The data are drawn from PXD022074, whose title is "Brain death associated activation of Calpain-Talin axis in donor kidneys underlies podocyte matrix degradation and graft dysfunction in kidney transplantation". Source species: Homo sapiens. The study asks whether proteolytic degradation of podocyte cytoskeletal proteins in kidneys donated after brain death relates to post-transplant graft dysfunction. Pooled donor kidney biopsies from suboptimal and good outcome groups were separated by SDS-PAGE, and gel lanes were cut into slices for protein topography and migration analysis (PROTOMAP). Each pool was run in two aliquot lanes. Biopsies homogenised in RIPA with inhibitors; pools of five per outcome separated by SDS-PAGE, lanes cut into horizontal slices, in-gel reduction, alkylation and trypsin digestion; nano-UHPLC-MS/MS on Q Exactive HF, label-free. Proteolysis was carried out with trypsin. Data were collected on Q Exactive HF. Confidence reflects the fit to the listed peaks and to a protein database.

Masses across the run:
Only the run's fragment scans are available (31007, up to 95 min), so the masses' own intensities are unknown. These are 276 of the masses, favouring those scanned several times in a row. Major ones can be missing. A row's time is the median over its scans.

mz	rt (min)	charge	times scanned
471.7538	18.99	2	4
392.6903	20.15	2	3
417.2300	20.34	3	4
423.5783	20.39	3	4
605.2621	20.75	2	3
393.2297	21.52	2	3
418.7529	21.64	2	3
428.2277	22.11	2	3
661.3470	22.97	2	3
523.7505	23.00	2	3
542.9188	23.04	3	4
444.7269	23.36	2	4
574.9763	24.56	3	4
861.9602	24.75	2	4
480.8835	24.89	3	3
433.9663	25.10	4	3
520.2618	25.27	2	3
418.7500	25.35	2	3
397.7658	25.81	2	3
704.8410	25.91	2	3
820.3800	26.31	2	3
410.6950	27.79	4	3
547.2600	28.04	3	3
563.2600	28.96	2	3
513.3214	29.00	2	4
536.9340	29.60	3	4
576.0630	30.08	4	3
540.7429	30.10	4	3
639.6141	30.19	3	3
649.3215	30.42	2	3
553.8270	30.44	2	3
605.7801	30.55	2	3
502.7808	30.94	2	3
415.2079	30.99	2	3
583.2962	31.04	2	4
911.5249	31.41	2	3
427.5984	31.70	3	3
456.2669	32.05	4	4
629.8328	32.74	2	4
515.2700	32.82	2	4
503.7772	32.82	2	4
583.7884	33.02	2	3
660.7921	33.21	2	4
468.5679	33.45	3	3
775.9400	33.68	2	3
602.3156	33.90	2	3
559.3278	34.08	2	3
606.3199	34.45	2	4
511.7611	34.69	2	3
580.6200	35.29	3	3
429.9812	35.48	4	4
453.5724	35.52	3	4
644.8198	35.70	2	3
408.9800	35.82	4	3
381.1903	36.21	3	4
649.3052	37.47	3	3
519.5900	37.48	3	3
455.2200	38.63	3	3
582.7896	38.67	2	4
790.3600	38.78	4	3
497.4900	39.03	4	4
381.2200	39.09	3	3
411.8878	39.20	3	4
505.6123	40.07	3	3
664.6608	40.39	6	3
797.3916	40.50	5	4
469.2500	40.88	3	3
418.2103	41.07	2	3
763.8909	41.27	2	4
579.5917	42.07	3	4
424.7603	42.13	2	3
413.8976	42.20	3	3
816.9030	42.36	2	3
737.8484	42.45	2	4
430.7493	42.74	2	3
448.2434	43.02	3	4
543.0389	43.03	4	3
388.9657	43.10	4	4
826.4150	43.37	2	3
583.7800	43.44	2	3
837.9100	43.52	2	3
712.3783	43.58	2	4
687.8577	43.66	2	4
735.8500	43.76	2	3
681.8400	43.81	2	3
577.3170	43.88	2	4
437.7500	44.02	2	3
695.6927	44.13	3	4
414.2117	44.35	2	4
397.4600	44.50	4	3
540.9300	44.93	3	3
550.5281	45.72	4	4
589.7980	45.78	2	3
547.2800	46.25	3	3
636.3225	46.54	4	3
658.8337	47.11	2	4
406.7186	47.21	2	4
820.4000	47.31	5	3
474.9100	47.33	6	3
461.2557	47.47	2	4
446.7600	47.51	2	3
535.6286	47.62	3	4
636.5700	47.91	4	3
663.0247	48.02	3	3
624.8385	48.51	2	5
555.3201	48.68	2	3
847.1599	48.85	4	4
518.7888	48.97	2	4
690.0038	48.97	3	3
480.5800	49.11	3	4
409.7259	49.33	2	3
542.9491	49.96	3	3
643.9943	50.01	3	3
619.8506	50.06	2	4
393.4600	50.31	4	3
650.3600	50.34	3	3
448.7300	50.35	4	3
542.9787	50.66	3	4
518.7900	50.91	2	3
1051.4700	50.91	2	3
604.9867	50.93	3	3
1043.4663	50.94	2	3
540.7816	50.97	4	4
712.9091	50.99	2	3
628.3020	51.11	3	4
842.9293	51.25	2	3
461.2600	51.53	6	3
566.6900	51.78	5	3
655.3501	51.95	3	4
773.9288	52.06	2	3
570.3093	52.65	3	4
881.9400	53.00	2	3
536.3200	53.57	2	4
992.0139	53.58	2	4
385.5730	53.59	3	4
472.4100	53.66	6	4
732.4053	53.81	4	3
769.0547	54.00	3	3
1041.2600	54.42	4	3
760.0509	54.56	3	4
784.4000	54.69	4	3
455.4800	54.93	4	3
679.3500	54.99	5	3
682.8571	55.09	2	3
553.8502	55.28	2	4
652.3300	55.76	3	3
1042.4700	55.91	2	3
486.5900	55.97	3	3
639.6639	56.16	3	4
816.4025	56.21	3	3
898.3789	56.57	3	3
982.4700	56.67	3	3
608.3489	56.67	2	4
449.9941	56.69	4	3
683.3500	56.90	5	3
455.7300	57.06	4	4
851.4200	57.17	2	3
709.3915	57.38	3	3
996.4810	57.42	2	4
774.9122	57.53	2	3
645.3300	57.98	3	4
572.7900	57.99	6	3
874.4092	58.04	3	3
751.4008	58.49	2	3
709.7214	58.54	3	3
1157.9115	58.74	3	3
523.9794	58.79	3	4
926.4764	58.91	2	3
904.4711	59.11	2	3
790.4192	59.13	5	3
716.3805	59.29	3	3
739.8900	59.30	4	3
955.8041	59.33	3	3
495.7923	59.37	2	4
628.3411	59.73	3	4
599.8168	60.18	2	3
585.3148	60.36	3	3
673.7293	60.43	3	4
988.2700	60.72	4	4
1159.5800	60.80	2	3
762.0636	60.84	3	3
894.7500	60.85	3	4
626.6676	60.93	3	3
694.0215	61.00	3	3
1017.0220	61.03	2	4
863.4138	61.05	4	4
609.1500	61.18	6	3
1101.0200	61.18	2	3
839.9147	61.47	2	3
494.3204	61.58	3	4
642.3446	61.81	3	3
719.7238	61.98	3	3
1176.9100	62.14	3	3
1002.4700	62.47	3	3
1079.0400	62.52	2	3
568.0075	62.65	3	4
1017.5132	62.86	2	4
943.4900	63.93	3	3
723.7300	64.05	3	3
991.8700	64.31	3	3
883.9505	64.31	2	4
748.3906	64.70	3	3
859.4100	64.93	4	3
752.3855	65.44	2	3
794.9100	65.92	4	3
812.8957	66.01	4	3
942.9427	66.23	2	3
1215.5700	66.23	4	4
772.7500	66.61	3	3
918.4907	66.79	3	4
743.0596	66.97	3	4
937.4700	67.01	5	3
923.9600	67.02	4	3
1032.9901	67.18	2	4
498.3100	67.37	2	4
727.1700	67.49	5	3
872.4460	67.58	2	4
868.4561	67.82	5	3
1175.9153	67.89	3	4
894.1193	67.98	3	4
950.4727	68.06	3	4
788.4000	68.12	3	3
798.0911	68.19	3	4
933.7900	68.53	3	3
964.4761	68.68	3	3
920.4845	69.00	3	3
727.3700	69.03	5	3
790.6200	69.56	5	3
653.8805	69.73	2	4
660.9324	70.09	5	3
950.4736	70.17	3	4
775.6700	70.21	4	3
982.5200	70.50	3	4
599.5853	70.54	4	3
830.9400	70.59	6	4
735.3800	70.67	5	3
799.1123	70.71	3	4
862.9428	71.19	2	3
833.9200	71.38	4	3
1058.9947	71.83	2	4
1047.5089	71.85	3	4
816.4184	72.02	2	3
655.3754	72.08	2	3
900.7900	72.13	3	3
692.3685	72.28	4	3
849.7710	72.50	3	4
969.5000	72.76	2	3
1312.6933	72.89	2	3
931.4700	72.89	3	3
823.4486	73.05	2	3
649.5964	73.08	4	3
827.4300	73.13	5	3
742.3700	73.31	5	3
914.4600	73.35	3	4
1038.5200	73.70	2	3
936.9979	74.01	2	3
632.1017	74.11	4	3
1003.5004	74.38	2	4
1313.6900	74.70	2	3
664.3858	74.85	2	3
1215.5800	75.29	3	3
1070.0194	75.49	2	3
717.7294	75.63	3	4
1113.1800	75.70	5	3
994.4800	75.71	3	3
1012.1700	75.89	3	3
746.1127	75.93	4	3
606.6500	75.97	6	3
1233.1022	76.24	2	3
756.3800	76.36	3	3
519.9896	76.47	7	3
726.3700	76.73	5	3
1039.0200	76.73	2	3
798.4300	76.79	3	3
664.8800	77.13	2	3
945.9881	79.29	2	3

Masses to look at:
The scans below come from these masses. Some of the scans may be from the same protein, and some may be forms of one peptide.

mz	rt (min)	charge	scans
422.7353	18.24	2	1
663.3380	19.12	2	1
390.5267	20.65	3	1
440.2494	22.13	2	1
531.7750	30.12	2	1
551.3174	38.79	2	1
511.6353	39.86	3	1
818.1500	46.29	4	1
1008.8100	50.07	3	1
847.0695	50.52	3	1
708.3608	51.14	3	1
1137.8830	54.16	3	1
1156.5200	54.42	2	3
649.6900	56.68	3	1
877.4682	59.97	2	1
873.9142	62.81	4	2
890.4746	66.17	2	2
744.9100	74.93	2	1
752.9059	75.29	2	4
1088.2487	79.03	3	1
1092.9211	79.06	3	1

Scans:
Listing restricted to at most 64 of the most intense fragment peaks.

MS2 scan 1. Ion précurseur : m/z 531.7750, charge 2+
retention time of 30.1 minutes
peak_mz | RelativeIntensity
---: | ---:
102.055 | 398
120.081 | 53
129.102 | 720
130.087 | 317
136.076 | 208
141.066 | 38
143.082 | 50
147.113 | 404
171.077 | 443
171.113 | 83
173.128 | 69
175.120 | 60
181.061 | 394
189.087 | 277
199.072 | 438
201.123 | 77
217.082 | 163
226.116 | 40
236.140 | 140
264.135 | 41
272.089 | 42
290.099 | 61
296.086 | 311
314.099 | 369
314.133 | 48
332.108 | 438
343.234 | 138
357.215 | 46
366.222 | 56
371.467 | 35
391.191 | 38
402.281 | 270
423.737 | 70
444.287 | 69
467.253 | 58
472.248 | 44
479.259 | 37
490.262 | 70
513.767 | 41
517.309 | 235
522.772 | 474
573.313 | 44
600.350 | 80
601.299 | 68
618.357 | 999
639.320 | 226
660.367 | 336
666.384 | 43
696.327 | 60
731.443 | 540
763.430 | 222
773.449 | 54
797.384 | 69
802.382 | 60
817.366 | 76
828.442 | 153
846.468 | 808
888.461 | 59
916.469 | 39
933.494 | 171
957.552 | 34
Peak annotations:
- 147.11: y1
- 402.28: y3
- 517.31: y4
- 618.36: y5
- 731.44: y6
- 366.22: y6²⁺
- 846.47: y7
- 423.74: y7²⁺
- 933.49: y8
- 467.25: y8²⁺
- 217.08: b2
- 332.11: b3
- 817.37: b7
- 129.10: y1-H2O
- 130.09: y1-NH3
- 600.35: y5-H2O
- 357.22: y6-H2O²⁺
- 916.47: y8-NH3
- 199.07: b2-H2O
- 314.10: b3-H2O
- 102.06: a1
- 189.09: a2
- 522.77: prec-H2O²⁺
- 472.25: internal-TDRV
Rank 1: (+42.01)-SSDLTDRVK
Estimated confidence: 90%
From: Aquaporin-1 (AQP1, P29972)

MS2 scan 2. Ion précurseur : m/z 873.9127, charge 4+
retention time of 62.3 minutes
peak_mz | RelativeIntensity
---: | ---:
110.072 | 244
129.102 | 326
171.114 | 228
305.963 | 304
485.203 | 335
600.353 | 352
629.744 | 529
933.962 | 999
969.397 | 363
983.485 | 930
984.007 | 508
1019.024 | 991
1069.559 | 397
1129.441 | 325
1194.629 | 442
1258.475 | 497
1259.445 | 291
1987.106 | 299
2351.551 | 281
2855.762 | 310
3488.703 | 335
Peak annotations: none
Rank 1: not identified

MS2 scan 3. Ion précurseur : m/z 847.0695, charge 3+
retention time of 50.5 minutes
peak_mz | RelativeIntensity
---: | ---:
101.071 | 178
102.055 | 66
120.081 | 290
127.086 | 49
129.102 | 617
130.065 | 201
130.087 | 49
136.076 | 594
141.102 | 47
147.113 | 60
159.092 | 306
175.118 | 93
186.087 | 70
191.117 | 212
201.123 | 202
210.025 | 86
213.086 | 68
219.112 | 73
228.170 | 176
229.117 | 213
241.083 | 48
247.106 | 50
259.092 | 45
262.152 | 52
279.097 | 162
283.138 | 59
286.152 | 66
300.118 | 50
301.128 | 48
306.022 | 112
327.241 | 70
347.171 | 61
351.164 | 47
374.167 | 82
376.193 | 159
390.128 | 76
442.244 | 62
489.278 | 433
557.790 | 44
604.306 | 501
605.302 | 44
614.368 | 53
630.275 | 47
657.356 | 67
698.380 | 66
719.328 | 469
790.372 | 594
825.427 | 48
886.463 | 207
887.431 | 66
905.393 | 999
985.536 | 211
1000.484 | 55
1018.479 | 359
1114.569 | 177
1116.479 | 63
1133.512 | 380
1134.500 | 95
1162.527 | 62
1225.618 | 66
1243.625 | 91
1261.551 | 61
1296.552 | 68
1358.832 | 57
Peak annotations:
- 175.12: y1
- 262.15: y2
- 376.19: y3
- 489.28: y4
- 604.31: y5
- 719.33: y6
- 790.37: y7
- 905.39: y8
- 1018.48: y9
- 1133.51: y10
- 1296.55: y11
- 228.17: b2
- 327.24: b3
- 614.37: b5
- 886.46: b8
- 985.54: b9
- 1114.57: b10
- 557.79: b10²⁺
- 1243.63: b11
- 351.16: y6-H2O²⁺
- 1000.48: y9-H2O
- 1116.48: y10-NH3
- 1225.62: b11-H2O
- 186.09: internal-GQ
- 201.12: internal-VE-CO
- 229.12: internal-VE
- 241.08: internal-EE-H2O
- 259.09: internal-EE
- 279.10: internal-YD
- 286.15: internal-VW
- 374.17: internal-TSGQ
- 101.07: imm Q
- 102.06: imm E
- 136.08: imm Y
- 159.09: imm W
Rank 1: VKVWTSGQVEEYDLDADDINSR
Estimated confidence: 99%
From: Aquaporin-1 (AQP1, P29972)

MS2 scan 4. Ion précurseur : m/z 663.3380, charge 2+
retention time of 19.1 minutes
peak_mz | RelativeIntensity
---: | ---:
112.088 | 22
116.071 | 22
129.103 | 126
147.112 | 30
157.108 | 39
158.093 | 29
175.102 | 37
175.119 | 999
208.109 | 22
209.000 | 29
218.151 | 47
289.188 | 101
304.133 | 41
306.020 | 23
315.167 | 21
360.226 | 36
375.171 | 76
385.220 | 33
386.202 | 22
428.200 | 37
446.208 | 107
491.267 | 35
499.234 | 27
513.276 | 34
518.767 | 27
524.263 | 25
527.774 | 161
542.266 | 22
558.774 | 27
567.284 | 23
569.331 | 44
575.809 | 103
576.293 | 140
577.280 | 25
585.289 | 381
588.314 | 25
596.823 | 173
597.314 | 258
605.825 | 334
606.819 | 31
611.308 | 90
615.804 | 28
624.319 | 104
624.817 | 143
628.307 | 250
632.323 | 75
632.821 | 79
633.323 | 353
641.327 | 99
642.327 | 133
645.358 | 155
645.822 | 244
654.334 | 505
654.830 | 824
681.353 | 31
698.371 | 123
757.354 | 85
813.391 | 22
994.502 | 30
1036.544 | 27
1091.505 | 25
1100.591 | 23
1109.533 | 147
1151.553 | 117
Peak annotations:
- 175.12: y1
- 569.33: y4
- 698.37: y5
- 813.39: y6
- 605.83: y9²⁺
- 385.22: b3
- 513.28: b4
- 628.31: b5
- 757.35: b6
- 1151.55: b9
- 157.11: y1-H2O
- 158.09: y1-NH3
- 681.35: y5-NH3
- 596.82: y9-H2O²⁺
- 597.31: y9-NH3²⁺
- 567.28: b9-H2O²⁺
- 654.33: prec-H2O²⁺
- 654.83: prec-NH3²⁺
- 112.09: imm R-NH3
Rank 1: DLRQDEHTRR
Estimated confidence: 99%
From: Rho-related GTP-binding protein RhoC (RHOC, P08134)

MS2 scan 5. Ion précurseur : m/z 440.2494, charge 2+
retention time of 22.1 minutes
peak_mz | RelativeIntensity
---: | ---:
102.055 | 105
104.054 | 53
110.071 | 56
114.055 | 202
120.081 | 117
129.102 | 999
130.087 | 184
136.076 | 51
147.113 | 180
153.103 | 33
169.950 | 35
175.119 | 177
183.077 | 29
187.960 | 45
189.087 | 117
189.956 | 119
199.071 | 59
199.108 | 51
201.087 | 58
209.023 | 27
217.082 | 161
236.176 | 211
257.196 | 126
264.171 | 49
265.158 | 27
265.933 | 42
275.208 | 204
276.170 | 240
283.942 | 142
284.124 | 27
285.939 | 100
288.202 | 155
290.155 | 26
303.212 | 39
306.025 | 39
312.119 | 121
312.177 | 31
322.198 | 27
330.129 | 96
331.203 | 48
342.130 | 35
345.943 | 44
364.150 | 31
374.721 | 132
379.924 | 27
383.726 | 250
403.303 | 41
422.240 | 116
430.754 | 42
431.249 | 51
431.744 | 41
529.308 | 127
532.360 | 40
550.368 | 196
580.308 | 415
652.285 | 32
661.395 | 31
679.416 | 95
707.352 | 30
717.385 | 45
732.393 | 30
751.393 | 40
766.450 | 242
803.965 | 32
Peak annotations:
- 147.11: y1
- 275.21: y2
- 403.30: y3
- 550.37: y4
- 679.42: y5
- 766.45: y6
- 383.73: y6²⁺
- 114.06: b1
- 201.09: b2
- 330.13: b3
- 129.10: y1-H2O
- 130.09: y1-NH3
- 257.20: y2-H2O
- 532.36: y4-H2O
- 661.40: y5-H2O
- 331.20: y5-H2O²⁺
- 374.72: y6-H2O²⁺
- 183.08: b2-H2O
- 312.12: b3-H2O
- 431.25: prec-H2O²⁺
- 431.74: prec-NH3²⁺
- 364.15: internal-SEF
- 102.06: imm E
- 120.08: imm F
Rank 1: (+42.01)-ASEFKKK
Estimated confidence: 99%
From: Aquaporin-1 (AQP1, P29972)

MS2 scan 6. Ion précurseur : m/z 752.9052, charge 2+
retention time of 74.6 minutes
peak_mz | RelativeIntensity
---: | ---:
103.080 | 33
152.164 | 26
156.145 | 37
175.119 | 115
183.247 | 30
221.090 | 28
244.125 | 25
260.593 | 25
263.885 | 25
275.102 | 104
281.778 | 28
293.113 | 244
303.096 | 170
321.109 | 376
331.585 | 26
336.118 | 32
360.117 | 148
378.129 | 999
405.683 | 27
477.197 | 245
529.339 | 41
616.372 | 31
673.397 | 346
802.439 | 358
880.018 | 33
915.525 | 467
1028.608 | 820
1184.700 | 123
Peak annotations:
- 175.12: y1
- 529.34: y5
- 616.37: y6
- 673.40: y7
- 802.44: y8
- 915.53: y9
- 1028.61: y10
- 1184.70: y12
- 321.11: b2
- 378.13: b3
- 477.20: b4
- 303.10: b2-H2O
- 360.12: b3-H2O
- 293.11: a2
- 221.09: internal-YG
Rank 1: (+42.01)-DYGVLLEGSGLALR
Estimated confidence: 70%
Other candidates: other (30%)
From: Thioredoxin-dependent peroxide reductase, mitochondrial (PRDX3, P30048), if the peptide is right

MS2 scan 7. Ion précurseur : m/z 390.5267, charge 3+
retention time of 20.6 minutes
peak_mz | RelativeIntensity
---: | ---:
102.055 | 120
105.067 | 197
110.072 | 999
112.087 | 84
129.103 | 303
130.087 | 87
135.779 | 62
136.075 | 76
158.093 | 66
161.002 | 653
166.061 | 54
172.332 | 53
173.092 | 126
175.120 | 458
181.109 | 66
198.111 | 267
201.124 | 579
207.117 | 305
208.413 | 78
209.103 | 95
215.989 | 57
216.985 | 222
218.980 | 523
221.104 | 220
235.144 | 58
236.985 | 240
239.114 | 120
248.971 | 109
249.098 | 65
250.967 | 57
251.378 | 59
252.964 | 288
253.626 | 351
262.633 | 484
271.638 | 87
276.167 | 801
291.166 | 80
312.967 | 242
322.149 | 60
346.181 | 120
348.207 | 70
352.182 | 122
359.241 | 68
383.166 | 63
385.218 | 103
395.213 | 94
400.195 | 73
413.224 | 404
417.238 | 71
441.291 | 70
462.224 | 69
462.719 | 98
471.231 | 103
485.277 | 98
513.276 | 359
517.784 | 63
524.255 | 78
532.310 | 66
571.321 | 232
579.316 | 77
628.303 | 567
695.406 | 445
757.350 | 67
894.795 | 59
Against scan 4, this peptide measures about 156.10 Da lighter. Shared peaks include scan 4's b3, b4, b5, b6 and y1. Shifted by that mass: scan 4's y4 to 413.22 (y3 here).
Peak annotations:
- 175.12: y1
- 276.17: y2
- 413.22: y3
- 207.12: y3²⁺
- 271.64: y4²⁺
- 471.23: y7²⁺
- 352.18: y8³⁺
- 385.22: b3
- 513.28: b4
- 628.30: b5
- 757.35: b6
- 158.09: y1-NH3
- 395.21: y3-H2O
- 198.11: y3-H2O²⁺
- 524.26: y4-H2O
- 262.63: y4-H2O²⁺
- 462.22: y7-H2O²⁺
- 462.72: y7-NH3²⁺
- 201.12: a2
- 221.10: internal-HT-H2O
- 239.11: internal-HT
- 400.20: internal-RQD
- 102.06: imm E
- 110.07: imm H
- 112.09: imm R-NH3
Rank 1: DLRQDEHTR
Estimated confidence: 99%
From: Rho-related GTP-binding protein RhoC (RHOC, P08134)

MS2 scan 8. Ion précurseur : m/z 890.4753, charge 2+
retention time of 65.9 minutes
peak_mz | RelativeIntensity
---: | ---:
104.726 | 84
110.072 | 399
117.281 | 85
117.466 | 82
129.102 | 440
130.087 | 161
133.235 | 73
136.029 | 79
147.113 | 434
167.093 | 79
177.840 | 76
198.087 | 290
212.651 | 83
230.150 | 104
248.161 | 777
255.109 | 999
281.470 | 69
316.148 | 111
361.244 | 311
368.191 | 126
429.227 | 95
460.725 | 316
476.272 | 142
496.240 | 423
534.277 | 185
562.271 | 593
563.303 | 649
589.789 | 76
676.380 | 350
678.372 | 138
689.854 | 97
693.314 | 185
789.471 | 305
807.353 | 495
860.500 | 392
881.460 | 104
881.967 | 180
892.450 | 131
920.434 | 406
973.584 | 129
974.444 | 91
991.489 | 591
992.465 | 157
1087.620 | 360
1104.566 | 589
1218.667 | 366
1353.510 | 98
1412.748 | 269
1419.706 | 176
Peak annotations:
- 147.11: y1
- 248.16: y2
- 361.24: y3
- 476.27: y4
- 563.30: y5
- 676.38: y6
- 789.47: y7
- 860.50: y8
- 973.58: y9
- 1087.62: y10
- 1218.67: y11
- 678.37: y12²⁺
- 1412.75: y13
- 198.09: b2
- 255.11: b3
- 368.19: b4
- 562.27: b6
- 693.31: b7
- 807.35: b8
- 920.43: b9
- 460.73: b9²⁺
- 991.49: b10
- 496.24: b10²⁺
- 1104.57: b11
- 1419.71: b14
- 129.10: y1-H2O
- 130.09: y1-NH3
- 230.15: y2-H2O
- 974.44: b10-NH3
- 534.28: a6
- 892.45: a9
- 881.46: prec-H2O²⁺
- 881.97: prec-NH3²⁺
- 316.15: internal-LSD
- 110.07: imm H
Rank 1: (+26.02)-NGGLGHMNIALLSDLTK
Estimated confidence: 85%
Other candidates: other (15%)
From: Thioredoxin-dependent peroxide reductase, mitochondrial (PRDX3, P30048)

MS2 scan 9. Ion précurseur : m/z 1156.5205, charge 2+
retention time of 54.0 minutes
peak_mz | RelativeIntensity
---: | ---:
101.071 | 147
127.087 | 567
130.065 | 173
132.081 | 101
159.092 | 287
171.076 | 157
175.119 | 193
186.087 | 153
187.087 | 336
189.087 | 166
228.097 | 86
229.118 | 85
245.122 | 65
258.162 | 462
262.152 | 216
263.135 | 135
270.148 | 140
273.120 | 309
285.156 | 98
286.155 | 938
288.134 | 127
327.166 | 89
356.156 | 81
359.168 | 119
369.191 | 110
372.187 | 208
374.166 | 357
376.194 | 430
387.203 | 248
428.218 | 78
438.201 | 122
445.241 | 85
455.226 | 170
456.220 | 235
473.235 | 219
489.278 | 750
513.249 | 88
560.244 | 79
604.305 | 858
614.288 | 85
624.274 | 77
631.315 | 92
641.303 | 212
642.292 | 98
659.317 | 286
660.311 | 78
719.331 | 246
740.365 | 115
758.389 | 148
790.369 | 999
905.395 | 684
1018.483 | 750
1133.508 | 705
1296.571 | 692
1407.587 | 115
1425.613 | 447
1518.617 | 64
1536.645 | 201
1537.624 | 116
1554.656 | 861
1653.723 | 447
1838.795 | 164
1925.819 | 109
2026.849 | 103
Compared with scan 3, this peptide measures about 227.16 Da lighter. Recurring here: that scan's y4, y5, y6, y7, y8, y9, y10 and y11. Moved by the same mass: that scan's b5 to 387.20 (b3 here), b8 to 659.32 (b6 here), b9 to 758.39 (b7 here).
Peak annotations:
- 175.12: y1
- 262.15: y2
- 376.19: y3
- 489.28: y4
- 604.31: y5
- 719.33: y6
- 790.37: y7
- 905.40: y8
- 1018.48: y9
- 1133.51: y10
- 1296.57: y11
- 1425.61: y12
- 1554.66: y13
- 1653.72: y14
- 1838.80: y16
- 286.16: b2
- 387.20: b3
- 659.32: b6
- 758.39: b7
- 245.12: y2-NH3
- 359.17: y3-NH3
- 1536.65: y13-H2O
- 1537.62: y13-NH3
- 369.19: b3-H2O
- 456.22: b4-H2O
- 513.25: b5-H2O
- 641.30: b6-H2O
- 642.29: b6-NH3
- 740.37: b7-H2O
- 258.16: a2
- 631.32: a6
- 171.08: internal-TS-H2O
- 186.09: internal-GQ
- 189.09: internal-TS
- 229.12: internal-VE
- 273.12: internal-SGQ
- 285.16: internal-GQV
- 288.13: internal-WT
- 372.19: internal-SGQV
- 374.17: internal-TSGQ
- 101.07: imm Q
- 159.09: imm W
Rank 1: VWTSGQVEEYDLDADDINSR
Estimated confidence: 99%
From: Aquaporin-1 (AQP1, P29972)

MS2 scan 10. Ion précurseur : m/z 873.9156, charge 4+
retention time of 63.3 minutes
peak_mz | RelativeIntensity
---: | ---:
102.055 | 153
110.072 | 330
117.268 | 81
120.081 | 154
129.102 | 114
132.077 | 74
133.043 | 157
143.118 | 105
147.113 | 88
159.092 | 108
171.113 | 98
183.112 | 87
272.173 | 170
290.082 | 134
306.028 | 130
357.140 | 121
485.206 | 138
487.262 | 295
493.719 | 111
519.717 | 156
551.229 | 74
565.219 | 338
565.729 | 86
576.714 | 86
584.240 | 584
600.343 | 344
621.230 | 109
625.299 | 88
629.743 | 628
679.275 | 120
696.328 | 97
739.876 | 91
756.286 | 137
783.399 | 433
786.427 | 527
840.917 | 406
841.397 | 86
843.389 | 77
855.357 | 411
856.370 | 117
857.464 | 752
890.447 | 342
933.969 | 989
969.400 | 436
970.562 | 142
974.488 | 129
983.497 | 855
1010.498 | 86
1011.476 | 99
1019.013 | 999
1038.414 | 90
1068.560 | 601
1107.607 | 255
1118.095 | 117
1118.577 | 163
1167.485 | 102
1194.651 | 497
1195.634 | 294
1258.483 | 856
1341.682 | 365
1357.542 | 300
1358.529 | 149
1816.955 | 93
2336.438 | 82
Peak annotations:
- 272.17: y2
- 487.26: y4
- 600.34: y5
- 786.43: y6
- 857.46: y7
- 970.56: y8
- 1107.61: y9
- 1194.65: y10
- 1341.68: y11
- 739.88: y12²⁺
- 783.40: y13²⁺
- 840.92: y14²⁺
- 890.45: y15²⁺
- 933.97: y16²⁺
- 983.50: y17²⁺
- 1019.01: y18²⁺
- 1068.56: y19²⁺
- 1118.10: y20²⁺
- 357.14: b3
- 756.29: b6
- 855.36: b7
- 969.40: b8
- 485.21: b8²⁺
- 565.22: b9²⁺
- 1258.48: b10
- 629.74: b10²⁺
- 1357.54: b11
- 679.28: b11²⁺
- 974.49: y17-H2O²⁺
- 1010.50: y18-NH3²⁺
- 621.23: b10-NH3²⁺
- 143.12: internal-VA-CO
- 171.11: internal-VA
- 290.08: internal-C(+57.02)E
- 102.06: imm E
- 110.07: imm H
- 120.08: imm F
- 133.04: imm C(cam)
- 159.09: imm W
Rank 1: (+42.01)-ANEFHDVNC(+57.02)EVVAVSVDSHFSHLAWINTPR
Estimated confidence: 55%
Other candidates: other (45%)
From: Thioredoxin-dependent peroxide reductase, mitochondrial (PRDX3, P30048), if the peptide is right

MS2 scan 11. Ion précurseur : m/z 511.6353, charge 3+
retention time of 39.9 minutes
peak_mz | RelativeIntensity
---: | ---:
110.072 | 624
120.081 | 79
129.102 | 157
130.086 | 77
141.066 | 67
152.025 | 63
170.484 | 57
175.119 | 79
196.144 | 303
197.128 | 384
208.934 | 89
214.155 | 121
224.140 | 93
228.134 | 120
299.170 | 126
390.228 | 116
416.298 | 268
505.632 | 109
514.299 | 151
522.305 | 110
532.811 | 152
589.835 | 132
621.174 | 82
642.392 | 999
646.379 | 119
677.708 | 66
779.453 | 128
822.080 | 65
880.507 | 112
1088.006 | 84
Peak annotations:
- 416.30: y3
- 642.39: y5
- 779.45: y6
- 390.23: y6²⁺
- 880.51: y7
- 532.81: y9²⁺
- 589.84: y10²⁺
- 646.38: y11²⁺
- 129.10: y1-H2O
- 130.09: y1-NH3
- 224.14: b2-H2O
- 522.31: b5-H2O
- 214.16: a2
- 505.63: prec-H2O³⁺
- 228.13: internal-LN
- 299.17: internal-LNA
- 110.07: imm H
Rank 1: QLLNAITHPEIRK
Estimated confidence: 99%
From: Dephospho-CoA kinase domain-containing protein (DCAKD, Q8WVC6)

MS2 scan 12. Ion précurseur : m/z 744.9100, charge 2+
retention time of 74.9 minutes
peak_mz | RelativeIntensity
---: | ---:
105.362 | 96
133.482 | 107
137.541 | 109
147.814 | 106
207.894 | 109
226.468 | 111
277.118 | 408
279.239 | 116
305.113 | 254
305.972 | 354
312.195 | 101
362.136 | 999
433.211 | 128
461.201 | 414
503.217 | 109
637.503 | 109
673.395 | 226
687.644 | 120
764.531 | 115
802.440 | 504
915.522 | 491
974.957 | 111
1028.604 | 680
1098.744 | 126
Peak annotations:
- 673.40: y7
- 802.44: y8
- 915.52: y9
- 1028.60: y10
- 305.11: b2
- 362.14: b3
- 461.20: b4
- 277.12: a2
Rank 1: (+26.02)-DYGVLLEGSGLALR
Estimated confidence: 40%
Other candidates: other (60%)
From: Thioredoxin-dependent peroxide reductase, mitochondrial (PRDX3, P30048), if the peptide is right

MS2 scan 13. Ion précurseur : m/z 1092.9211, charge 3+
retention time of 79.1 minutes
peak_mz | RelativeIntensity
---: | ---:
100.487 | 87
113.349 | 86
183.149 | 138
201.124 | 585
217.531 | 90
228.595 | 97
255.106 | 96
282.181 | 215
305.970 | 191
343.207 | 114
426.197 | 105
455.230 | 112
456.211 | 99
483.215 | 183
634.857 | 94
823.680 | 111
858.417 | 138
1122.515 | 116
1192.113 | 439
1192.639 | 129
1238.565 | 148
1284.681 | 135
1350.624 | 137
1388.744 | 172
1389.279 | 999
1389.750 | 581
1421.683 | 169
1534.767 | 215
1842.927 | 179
Peak annotations:
- 343.21: y3
- 858.42: y8
- 1122.52: y10
- 1350.62: y12
- 1421.68: y13
- 1534.77: y14
- 1388.74: y27²⁺
- 483.22: b6-H2O
- 201.12: a2
- 282.18: internal-APL
Rank 1: DLGGSAPLAIGLSVALGHLLAIDYTGC(+71.04)GINPAR
Estimated confidence: 35%
Other candidates: other (65%)
From: Aquaporin-1 (AQP1, P29972), if the peptide is right

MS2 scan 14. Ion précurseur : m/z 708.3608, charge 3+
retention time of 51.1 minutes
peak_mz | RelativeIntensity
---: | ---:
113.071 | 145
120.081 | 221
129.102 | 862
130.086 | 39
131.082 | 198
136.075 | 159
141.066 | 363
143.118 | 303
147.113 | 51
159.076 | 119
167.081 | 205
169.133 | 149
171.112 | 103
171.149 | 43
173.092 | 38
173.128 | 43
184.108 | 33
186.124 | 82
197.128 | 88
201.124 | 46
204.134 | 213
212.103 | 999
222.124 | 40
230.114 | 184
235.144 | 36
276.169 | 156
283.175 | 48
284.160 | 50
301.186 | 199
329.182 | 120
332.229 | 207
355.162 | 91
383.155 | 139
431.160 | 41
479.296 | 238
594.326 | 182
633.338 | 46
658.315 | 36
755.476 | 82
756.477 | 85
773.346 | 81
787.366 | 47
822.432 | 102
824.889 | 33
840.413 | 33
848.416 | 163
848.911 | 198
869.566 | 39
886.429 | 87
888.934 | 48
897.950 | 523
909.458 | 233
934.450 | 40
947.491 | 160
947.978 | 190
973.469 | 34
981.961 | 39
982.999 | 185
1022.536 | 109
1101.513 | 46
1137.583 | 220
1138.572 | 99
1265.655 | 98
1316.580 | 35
Peak annotations:
- 147.11: y1
- 204.13: y2
- 332.23: y3
- 479.30: y4
- 594.33: y5
- 822.43: y7
- 909.46: y8
- 1022.54: y9
- 1137.58: y10
- 1265.66: y11
- 633.34: y11²⁺
- 848.42: y15²⁺
- 897.95: y16²⁺
- 947.49: y17²⁺
- 983.00: y18²⁺
- 159.08: b2
- 230.11: b3
- 329.18: b4
- 1101.51: b11
- 129.10: y1-H2O
- 130.09: y1-NH3
- 186.12: y2-H2O
- 888.93: y16-H2O²⁺
- 141.07: b2-H2O
- 212.10: b3-H2O
- 131.08: a2
- 301.19: a4
- 143.12: internal-AV-CO
- 171.11: internal-AV
- 173.09: internal-TA
- 173.13: internal-LS-CO
- 201.12: internal-LS
- 276.17: internal-FK
- 383.16: internal-VN(-17.03)GE
- 120.08: imm F
- 848.91: y15²⁺ isotope
Rank 1: GTAVVN(-17.03)GEFKDLSLDDFKGK
Estimated confidence: 70%
Other candidates: other (30%)
From: Thioredoxin-dependent peroxide reductase, mitochondrial (PRDX3, P30048), if the peptide is right

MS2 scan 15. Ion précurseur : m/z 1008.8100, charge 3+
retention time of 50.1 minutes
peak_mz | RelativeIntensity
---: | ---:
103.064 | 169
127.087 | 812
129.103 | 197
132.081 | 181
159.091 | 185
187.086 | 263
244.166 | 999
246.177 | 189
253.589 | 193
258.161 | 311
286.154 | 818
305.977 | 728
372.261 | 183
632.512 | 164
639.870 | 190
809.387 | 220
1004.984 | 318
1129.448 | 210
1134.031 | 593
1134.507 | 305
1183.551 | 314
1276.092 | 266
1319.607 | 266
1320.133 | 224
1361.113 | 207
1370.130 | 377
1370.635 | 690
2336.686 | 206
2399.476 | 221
Peak annotations:
- 244.17: y2
- 372.26: y3
- 809.39: y14²⁺
- 1004.98: y17²⁺
- 1134.03: y19²⁺
- 1183.55: y20²⁺
- 1276.09: y22²⁺
- 1319.61: y23²⁺
- 1370.13: y24²⁺
- 286.15: b2
- 129.10: y1-H2O
- 1361.11: y24-H2O²⁺
- 258.16: a2
- 159.09: imm W
- 1370.64: y24²⁺ isotope
Rank 1: VWTSGQVEEYDLDADDINSRVEMKPK
Estimated confidence: 90%
From: Aquaporin-1 (AQP1, P29972)

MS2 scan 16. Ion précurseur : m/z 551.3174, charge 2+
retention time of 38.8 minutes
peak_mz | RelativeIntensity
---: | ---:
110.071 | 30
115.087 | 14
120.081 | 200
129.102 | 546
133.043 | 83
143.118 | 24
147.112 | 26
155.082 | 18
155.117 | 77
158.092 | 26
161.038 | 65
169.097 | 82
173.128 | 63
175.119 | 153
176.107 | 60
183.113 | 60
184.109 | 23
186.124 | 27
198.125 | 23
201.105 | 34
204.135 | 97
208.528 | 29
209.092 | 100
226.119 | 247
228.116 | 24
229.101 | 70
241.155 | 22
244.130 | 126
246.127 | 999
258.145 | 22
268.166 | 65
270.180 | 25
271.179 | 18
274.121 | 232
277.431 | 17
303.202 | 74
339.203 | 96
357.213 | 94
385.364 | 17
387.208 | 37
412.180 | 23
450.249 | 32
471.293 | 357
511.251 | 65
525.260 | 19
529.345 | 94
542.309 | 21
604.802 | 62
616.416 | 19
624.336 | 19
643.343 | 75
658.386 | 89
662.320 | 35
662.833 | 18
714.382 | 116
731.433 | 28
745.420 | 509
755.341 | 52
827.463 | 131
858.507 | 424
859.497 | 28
Peak annotations: none
Rank 1: unidentified

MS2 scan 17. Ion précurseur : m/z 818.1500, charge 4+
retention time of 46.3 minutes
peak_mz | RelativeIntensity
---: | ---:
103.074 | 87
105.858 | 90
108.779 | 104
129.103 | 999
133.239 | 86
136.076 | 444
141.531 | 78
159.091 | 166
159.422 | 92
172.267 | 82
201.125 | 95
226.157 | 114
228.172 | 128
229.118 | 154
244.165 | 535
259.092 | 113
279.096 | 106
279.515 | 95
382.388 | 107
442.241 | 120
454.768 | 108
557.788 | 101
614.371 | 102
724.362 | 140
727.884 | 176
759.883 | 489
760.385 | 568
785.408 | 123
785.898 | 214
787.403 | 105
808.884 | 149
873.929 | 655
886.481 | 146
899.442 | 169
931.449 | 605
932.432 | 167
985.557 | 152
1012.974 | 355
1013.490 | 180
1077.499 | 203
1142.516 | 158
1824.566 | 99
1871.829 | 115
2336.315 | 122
Peak annotations:
- 244.17: y2
- 724.36: y12²⁺
- 759.88: y13²⁺
- 873.93: y15²⁺
- 931.45: y16²⁺
- 1012.97: y17²⁺
- 1077.50: y18²⁺
- 228.17: b2
- 614.37: b5
- 886.48: b8
- 985.56: b9
- 557.79: b10²⁺
- 129.10: y1-H2O
- 226.16: y2-H2O
- 727.88: y13-CH4SO²⁺
- 808.88: y14-NH3²⁺
- 201.13: internal-VE-CO
- 229.12: internal-VE
- 259.09: internal-EE
- 279.10: internal-YD
- 136.08: imm Y
- 159.09: imm W
- 760.39: y13²⁺ isotope
Rank 1: VKVWTSGQVEEYDLDADDINSRVEM(+15.99)KPK selected as M+2
Estimated confidence: 90%
From: Aquaporin-1 (AQP1, P29972)

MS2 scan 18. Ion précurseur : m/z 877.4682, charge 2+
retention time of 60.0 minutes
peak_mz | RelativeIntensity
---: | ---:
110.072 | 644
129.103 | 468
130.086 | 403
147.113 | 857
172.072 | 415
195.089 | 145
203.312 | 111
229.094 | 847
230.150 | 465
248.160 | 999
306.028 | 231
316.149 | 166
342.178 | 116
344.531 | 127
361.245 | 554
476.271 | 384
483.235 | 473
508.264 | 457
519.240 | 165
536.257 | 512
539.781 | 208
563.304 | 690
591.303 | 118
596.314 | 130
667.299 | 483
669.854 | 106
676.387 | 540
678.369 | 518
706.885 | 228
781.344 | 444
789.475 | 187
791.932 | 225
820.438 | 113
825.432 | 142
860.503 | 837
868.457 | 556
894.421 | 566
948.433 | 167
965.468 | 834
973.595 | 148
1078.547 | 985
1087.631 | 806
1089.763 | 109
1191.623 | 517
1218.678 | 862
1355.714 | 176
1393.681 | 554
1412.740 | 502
Relative to scan 8, the neutral mass is about 26.01 Da lighter. Recurring here: that scan's y6, y7, y8, y9, y10, y11, y12²⁺ and y13. Moved by the same mass: scan 8's b2 to 172.07, b3 to 229.09, b4 to 342.18, b6 to 536.26, b7 to 667.30.
Peak annotations:
- 147.11: y1
- 248.16: y2
- 361.25: y3
- 476.27: y4
- 563.30: y5
- 676.39: y6
- 789.48: y7
- 860.50: y8
- 973.60: y9
- 1087.63: y10
- 1218.68: y11
- 1355.71: y12
- 678.37: y12²⁺
- 1412.74: y13
- 706.89: y13²⁺
- 791.93: y15²⁺
- 820.44: y16²⁺
- 172.07: b2
- 229.09: b3
- 342.18: b4
- 536.26: b6
- 667.30: b7
- 781.34: b8
- 894.42: b9
- 965.47: b10
- 483.24: b10²⁺
- 1078.55: b11
- 539.78: b11²⁺
- 1191.62: b12
- 596.31: b12²⁺
- 1393.68: b14
- 129.10: y1-H2O
- 130.09: y1-NH3
- 230.15: y2-H2O
- 669.85: y12-NH3²⁺
- 519.24: b6-NH3
- 948.43: b10-NH3
- 508.26: a6
- 868.46: prec-H2O²⁺
- 195.09: internal-GH
- 316.15: internal-LSD
- 110.07: imm H
Rank 1: NGGLGHMNIALLSDLTK
Estimated confidence: 99%
From: Thioredoxin-dependent peroxide reductase, mitochondrial (PRDX3, P30048)

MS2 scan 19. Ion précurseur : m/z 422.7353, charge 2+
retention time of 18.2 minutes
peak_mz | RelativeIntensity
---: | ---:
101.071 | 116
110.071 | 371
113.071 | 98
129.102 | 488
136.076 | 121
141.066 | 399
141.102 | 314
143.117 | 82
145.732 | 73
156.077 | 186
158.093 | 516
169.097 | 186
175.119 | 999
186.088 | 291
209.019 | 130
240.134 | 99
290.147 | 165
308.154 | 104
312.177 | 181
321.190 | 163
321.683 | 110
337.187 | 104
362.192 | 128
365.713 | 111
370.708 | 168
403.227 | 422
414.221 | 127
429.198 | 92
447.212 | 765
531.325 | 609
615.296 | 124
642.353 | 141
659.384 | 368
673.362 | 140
Peak annotations:
- 175.12: y1
- 290.15: y2
- 403.23: y3
- 531.33: y4
- 659.38: y5
- 365.71: y6²⁺
- 186.09: b2
- 642.35: y5-NH3
- 321.19: y5-H2O²⁺
- 321.68: y5-NH3²⁺
- 158.09: a2
- 414.22: prec-NH3²⁺
- 101.07: imm Q
Rank 1: NAQKIDR
Estimated confidence: 99%
From: Carboxymethylenebutenolidase homolog (CMBL, Q96DG6)

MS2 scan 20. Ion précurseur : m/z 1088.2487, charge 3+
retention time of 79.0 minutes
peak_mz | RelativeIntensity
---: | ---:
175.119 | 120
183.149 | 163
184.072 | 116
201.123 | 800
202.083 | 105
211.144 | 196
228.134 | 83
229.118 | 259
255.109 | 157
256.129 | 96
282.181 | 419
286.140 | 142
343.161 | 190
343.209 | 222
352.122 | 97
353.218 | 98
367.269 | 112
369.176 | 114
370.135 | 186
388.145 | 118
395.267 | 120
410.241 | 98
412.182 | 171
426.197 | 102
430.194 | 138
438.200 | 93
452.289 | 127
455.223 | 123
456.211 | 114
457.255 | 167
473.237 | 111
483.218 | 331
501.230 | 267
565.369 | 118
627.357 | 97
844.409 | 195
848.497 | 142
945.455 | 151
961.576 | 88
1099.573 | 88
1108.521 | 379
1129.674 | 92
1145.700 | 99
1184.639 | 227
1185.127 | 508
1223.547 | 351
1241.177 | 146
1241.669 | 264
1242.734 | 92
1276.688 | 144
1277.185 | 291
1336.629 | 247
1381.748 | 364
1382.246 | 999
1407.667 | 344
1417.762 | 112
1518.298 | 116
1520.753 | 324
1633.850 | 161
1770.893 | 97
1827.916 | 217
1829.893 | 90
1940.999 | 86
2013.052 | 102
Peak annotations:
- 175.12: y1
- 343.21: y3
- 457.26: y4
- 627.36: y6
- 844.41: y8
- 945.46: y9
- 473.24: y9²⁺
- 1108.52: y10
- 1223.55: y11
- 1336.63: y12
- 1407.67: y13
- 1520.75: y14
- 1633.85: y15
- 1770.89: y16
- 1827.92: y17
- 1941.00: y18
- 1099.57: y21²⁺
- 1241.18: y24²⁺
- 1276.69: y25²⁺
- 1381.75: y27²⁺
- 229.12: b2
- 286.14: b3
- 343.16: b4
- 430.19: b5
- 501.23: b6
- 412.18: b5-H2O
- 483.22: b6-H2O
- 201.12: a2
- 183.15: internal-PL-CO
- 184.07: internal-GGS-H2O
- 202.08: internal-GGS
- 211.14: internal-PL
- 228.13: internal-IN
- 256.13: internal-SAP
- 282.18: internal-APL
- 353.22: internal-APLA
- 395.27: internal-PLAI
- 452.29: internal-PLAIG
- 565.37: internal-PLAIGL
- 1241.67: y24²⁺ isotope
- 1277.19: y25²⁺ isotope
- 1382.25: y27²⁺ isotope
Rank 1: DLGGSAPLAIGLSVALGHLLAIDYTGC(+57.02)GINPAR
Estimated confidence: 99%
From: Aquaporin-1 (AQP1, P29972)

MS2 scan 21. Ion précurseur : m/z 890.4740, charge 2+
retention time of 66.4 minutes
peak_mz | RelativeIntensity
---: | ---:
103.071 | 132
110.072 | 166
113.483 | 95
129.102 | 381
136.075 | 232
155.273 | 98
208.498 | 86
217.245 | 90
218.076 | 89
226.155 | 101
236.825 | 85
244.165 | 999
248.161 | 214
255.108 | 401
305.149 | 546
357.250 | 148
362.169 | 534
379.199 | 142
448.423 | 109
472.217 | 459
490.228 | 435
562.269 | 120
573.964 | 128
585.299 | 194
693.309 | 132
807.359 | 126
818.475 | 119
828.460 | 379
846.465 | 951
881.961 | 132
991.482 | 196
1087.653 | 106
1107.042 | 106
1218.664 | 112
Peak annotations:
- 248.16: y2
- 1087.65: y10
- 1218.66: y11
- 255.11: b3
- 562.27: b6
- 693.31: b7
- 807.36: b8
- 991.48: b10
- 129.10: y1-H2O
- 881.96: prec-NH3²⁺
- 110.07: imm H
Rank 1: (+26.02)-NGGLGHMNIALLSDLTK
Estimated confidence: 35%
Other candidates: other (65%)
From: Thioredoxin-dependent peroxide reductase, mitochondrial (PRDX3, P30048), if the peptide is right

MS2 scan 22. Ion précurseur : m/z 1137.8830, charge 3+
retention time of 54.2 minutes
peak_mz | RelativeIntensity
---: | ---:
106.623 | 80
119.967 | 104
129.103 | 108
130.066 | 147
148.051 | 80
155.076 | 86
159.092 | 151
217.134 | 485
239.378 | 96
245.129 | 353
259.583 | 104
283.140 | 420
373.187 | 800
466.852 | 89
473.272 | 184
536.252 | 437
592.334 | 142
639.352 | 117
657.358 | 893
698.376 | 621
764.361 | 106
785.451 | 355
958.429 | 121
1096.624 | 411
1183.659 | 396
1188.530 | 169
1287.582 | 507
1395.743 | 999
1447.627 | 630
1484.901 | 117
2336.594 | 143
Peak annotations:
- 473.27: y5
- 657.36: y7
- 785.45: y8
- 1096.62: y11
- 1183.66: y12
- 592.33: y12²⁺
- 1395.74: y14
- 698.38: y14²⁺
- 245.13: b2
- 373.19: b3
- 536.25: b4
- 764.36: b6
- 1188.53: b10
- 1287.58: b11
- 1447.63: b12
- 958.43: b16²⁺
- 129.10: y1-H2O
- 639.35: y7-H2O
- 217.13: a2
- 283.14: internal-PAN
- 159.09: imm W
Rank 1: (+26.02)-AFQYVETHGEVC(+57.02)PANWTPDSPTIKPSPAASK
Estimated confidence: 35%
Other candidates: other (65%)
From: Thioredoxin-dependent peroxide reductase, mitochondrial (PRDX3, P30048), if the peptide is right

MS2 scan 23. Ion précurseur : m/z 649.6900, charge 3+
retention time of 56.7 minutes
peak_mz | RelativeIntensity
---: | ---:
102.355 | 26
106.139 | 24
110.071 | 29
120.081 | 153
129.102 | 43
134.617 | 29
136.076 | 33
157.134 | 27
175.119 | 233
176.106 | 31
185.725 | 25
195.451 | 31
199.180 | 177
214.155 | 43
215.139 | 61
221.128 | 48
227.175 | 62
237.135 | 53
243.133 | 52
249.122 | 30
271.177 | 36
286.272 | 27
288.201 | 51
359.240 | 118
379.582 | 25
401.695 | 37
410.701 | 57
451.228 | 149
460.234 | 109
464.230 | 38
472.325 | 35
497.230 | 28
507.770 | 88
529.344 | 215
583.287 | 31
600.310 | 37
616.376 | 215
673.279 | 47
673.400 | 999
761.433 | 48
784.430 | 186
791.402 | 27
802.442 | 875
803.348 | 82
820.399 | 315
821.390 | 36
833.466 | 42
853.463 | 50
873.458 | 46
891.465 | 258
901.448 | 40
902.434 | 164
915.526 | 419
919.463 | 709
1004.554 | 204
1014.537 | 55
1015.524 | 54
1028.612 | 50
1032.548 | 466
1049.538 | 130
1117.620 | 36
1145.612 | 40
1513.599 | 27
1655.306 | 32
Peak annotations:
- 175.12: y1
- 288.20: y2
- 359.24: y3
- 472.33: y4
- 529.34: y5
- 616.38: y6
- 673.40: y7
- 802.44: y8
- 915.53: y9
- 1028.61: y10
- 853.46: y16²⁺
- 600.31: b5
- 820.40: b7
- 410.70: b7²⁺
- 919.46: b8
- 460.23: b8²⁺
- 1032.55: b9
- 271.18: y2-NH3
- 784.43: y8-H2O
- 583.29: b5-NH3
- 401.70: b7-H2O²⁺
- 901.45: b8-H2O
- 902.43: b8-NH3
- 451.23: b8-H2O²⁺
- 1014.54: b9-H2O
- 1015.52: b9-NH3
- 507.77: b9-H2O²⁺
- 214.16: a2
- 891.47: a8
- 1004.55: a9
- 199.18: internal-LL-CO
- 215.14: internal-LE-CO
- 227.18: internal-LL
- 243.13: internal-LE
- 136.08: imm Y
Rank 1: QISRDYGVLLEGSGLALR
Estimated confidence: 90%
From: Thioredoxin-dependent peroxide reductase, mitochondrial (PRDX3, P30048)

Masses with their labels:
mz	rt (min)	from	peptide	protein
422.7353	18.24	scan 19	NAQKIDR	CMBL
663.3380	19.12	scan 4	DLRQDEHTRR	RHOC
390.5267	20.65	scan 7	DLRQDEHTR	RHOC
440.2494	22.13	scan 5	(+42.01)-ASEFKKK	AQP1
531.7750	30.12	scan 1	(+42.01)-SSDLTDRVK	AQP1
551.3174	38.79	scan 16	not assigned	-
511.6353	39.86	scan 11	QLLNAITHPEIRK	DCAKD
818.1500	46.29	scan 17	VKVWTSGQVEEYDLDADDINSRVEM(+15.99)KPK selected as M+2	AQP1
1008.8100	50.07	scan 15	VWTSGQVEEYDLDADDINSRVEMKPK	AQP1
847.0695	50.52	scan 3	VKVWTSGQVEEYDLDADDINSR	AQP1
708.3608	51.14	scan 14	GTAVVN(-17.03)GEFKDLSLDDFKGK (uncertain)	PRDX3, if the peptide is right
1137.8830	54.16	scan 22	(+26.02)-AFQYVETHGEVC(+57.02)PANWTPDSPTIKPSPAASK (only a guess)	PRDX3, if the peptide is right
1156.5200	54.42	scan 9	VWTSGQVEEYDLDADDINSR	AQP1
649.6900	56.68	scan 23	QISRDYGVLLEGSGLALR	PRDX3
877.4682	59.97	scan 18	NGGLGHMNIALLSDLTK	PRDX3
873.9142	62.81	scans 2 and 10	(+42.01)-ANEFHDVNC(+57.02)EVVAVSVDSHFSHLAWINTPR (uncertain)	PRDX3, if the peptide is right
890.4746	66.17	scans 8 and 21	(+26.02)-NGGLGHMNIALLSDLTK	PRDX3
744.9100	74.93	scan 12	(+26.02)-DYGVLLEGSGLALR (only a guess)	PRDX3, if the peptide is right
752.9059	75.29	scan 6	(+42.01)-DYGVLLEGSGLALR (uncertain)	PRDX3, if the peptide is right
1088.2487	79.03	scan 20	DLGGSAPLAIGLSVALGHLLAIDYTGC(+57.02)GINPAR	AQP1
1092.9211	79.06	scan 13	DLGGSAPLAIGLSVALGHLLAIDYTGC(+71.04)GINPAR (only a guess)	AQP1, if the peptide is right

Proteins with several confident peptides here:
- Scans 1, 3, 5, 9, 15, 17 and 20: 7 peptides of Aquaporin-1 (AQP1, P29972). These scans cover residues 2-8, 163-195 and 235-269 of its 269 residues. Scan 13 may belong here too.
- Scans 4 and 7: 2 peptides of Rho-related GTP-binding protein RhoC (RHOC, P08134). These scans cover residues 120-129 of its 193 residues.
- Scans 8, 18 and 23: 2 peptides of Thioredoxin-dependent peroxide reductase, mitochondrial (PRDX3, P30048). These scans cover residues 150-184 of its 256 residues. Scans 6, 10, 12, 14, 21 and 22 may belong here too.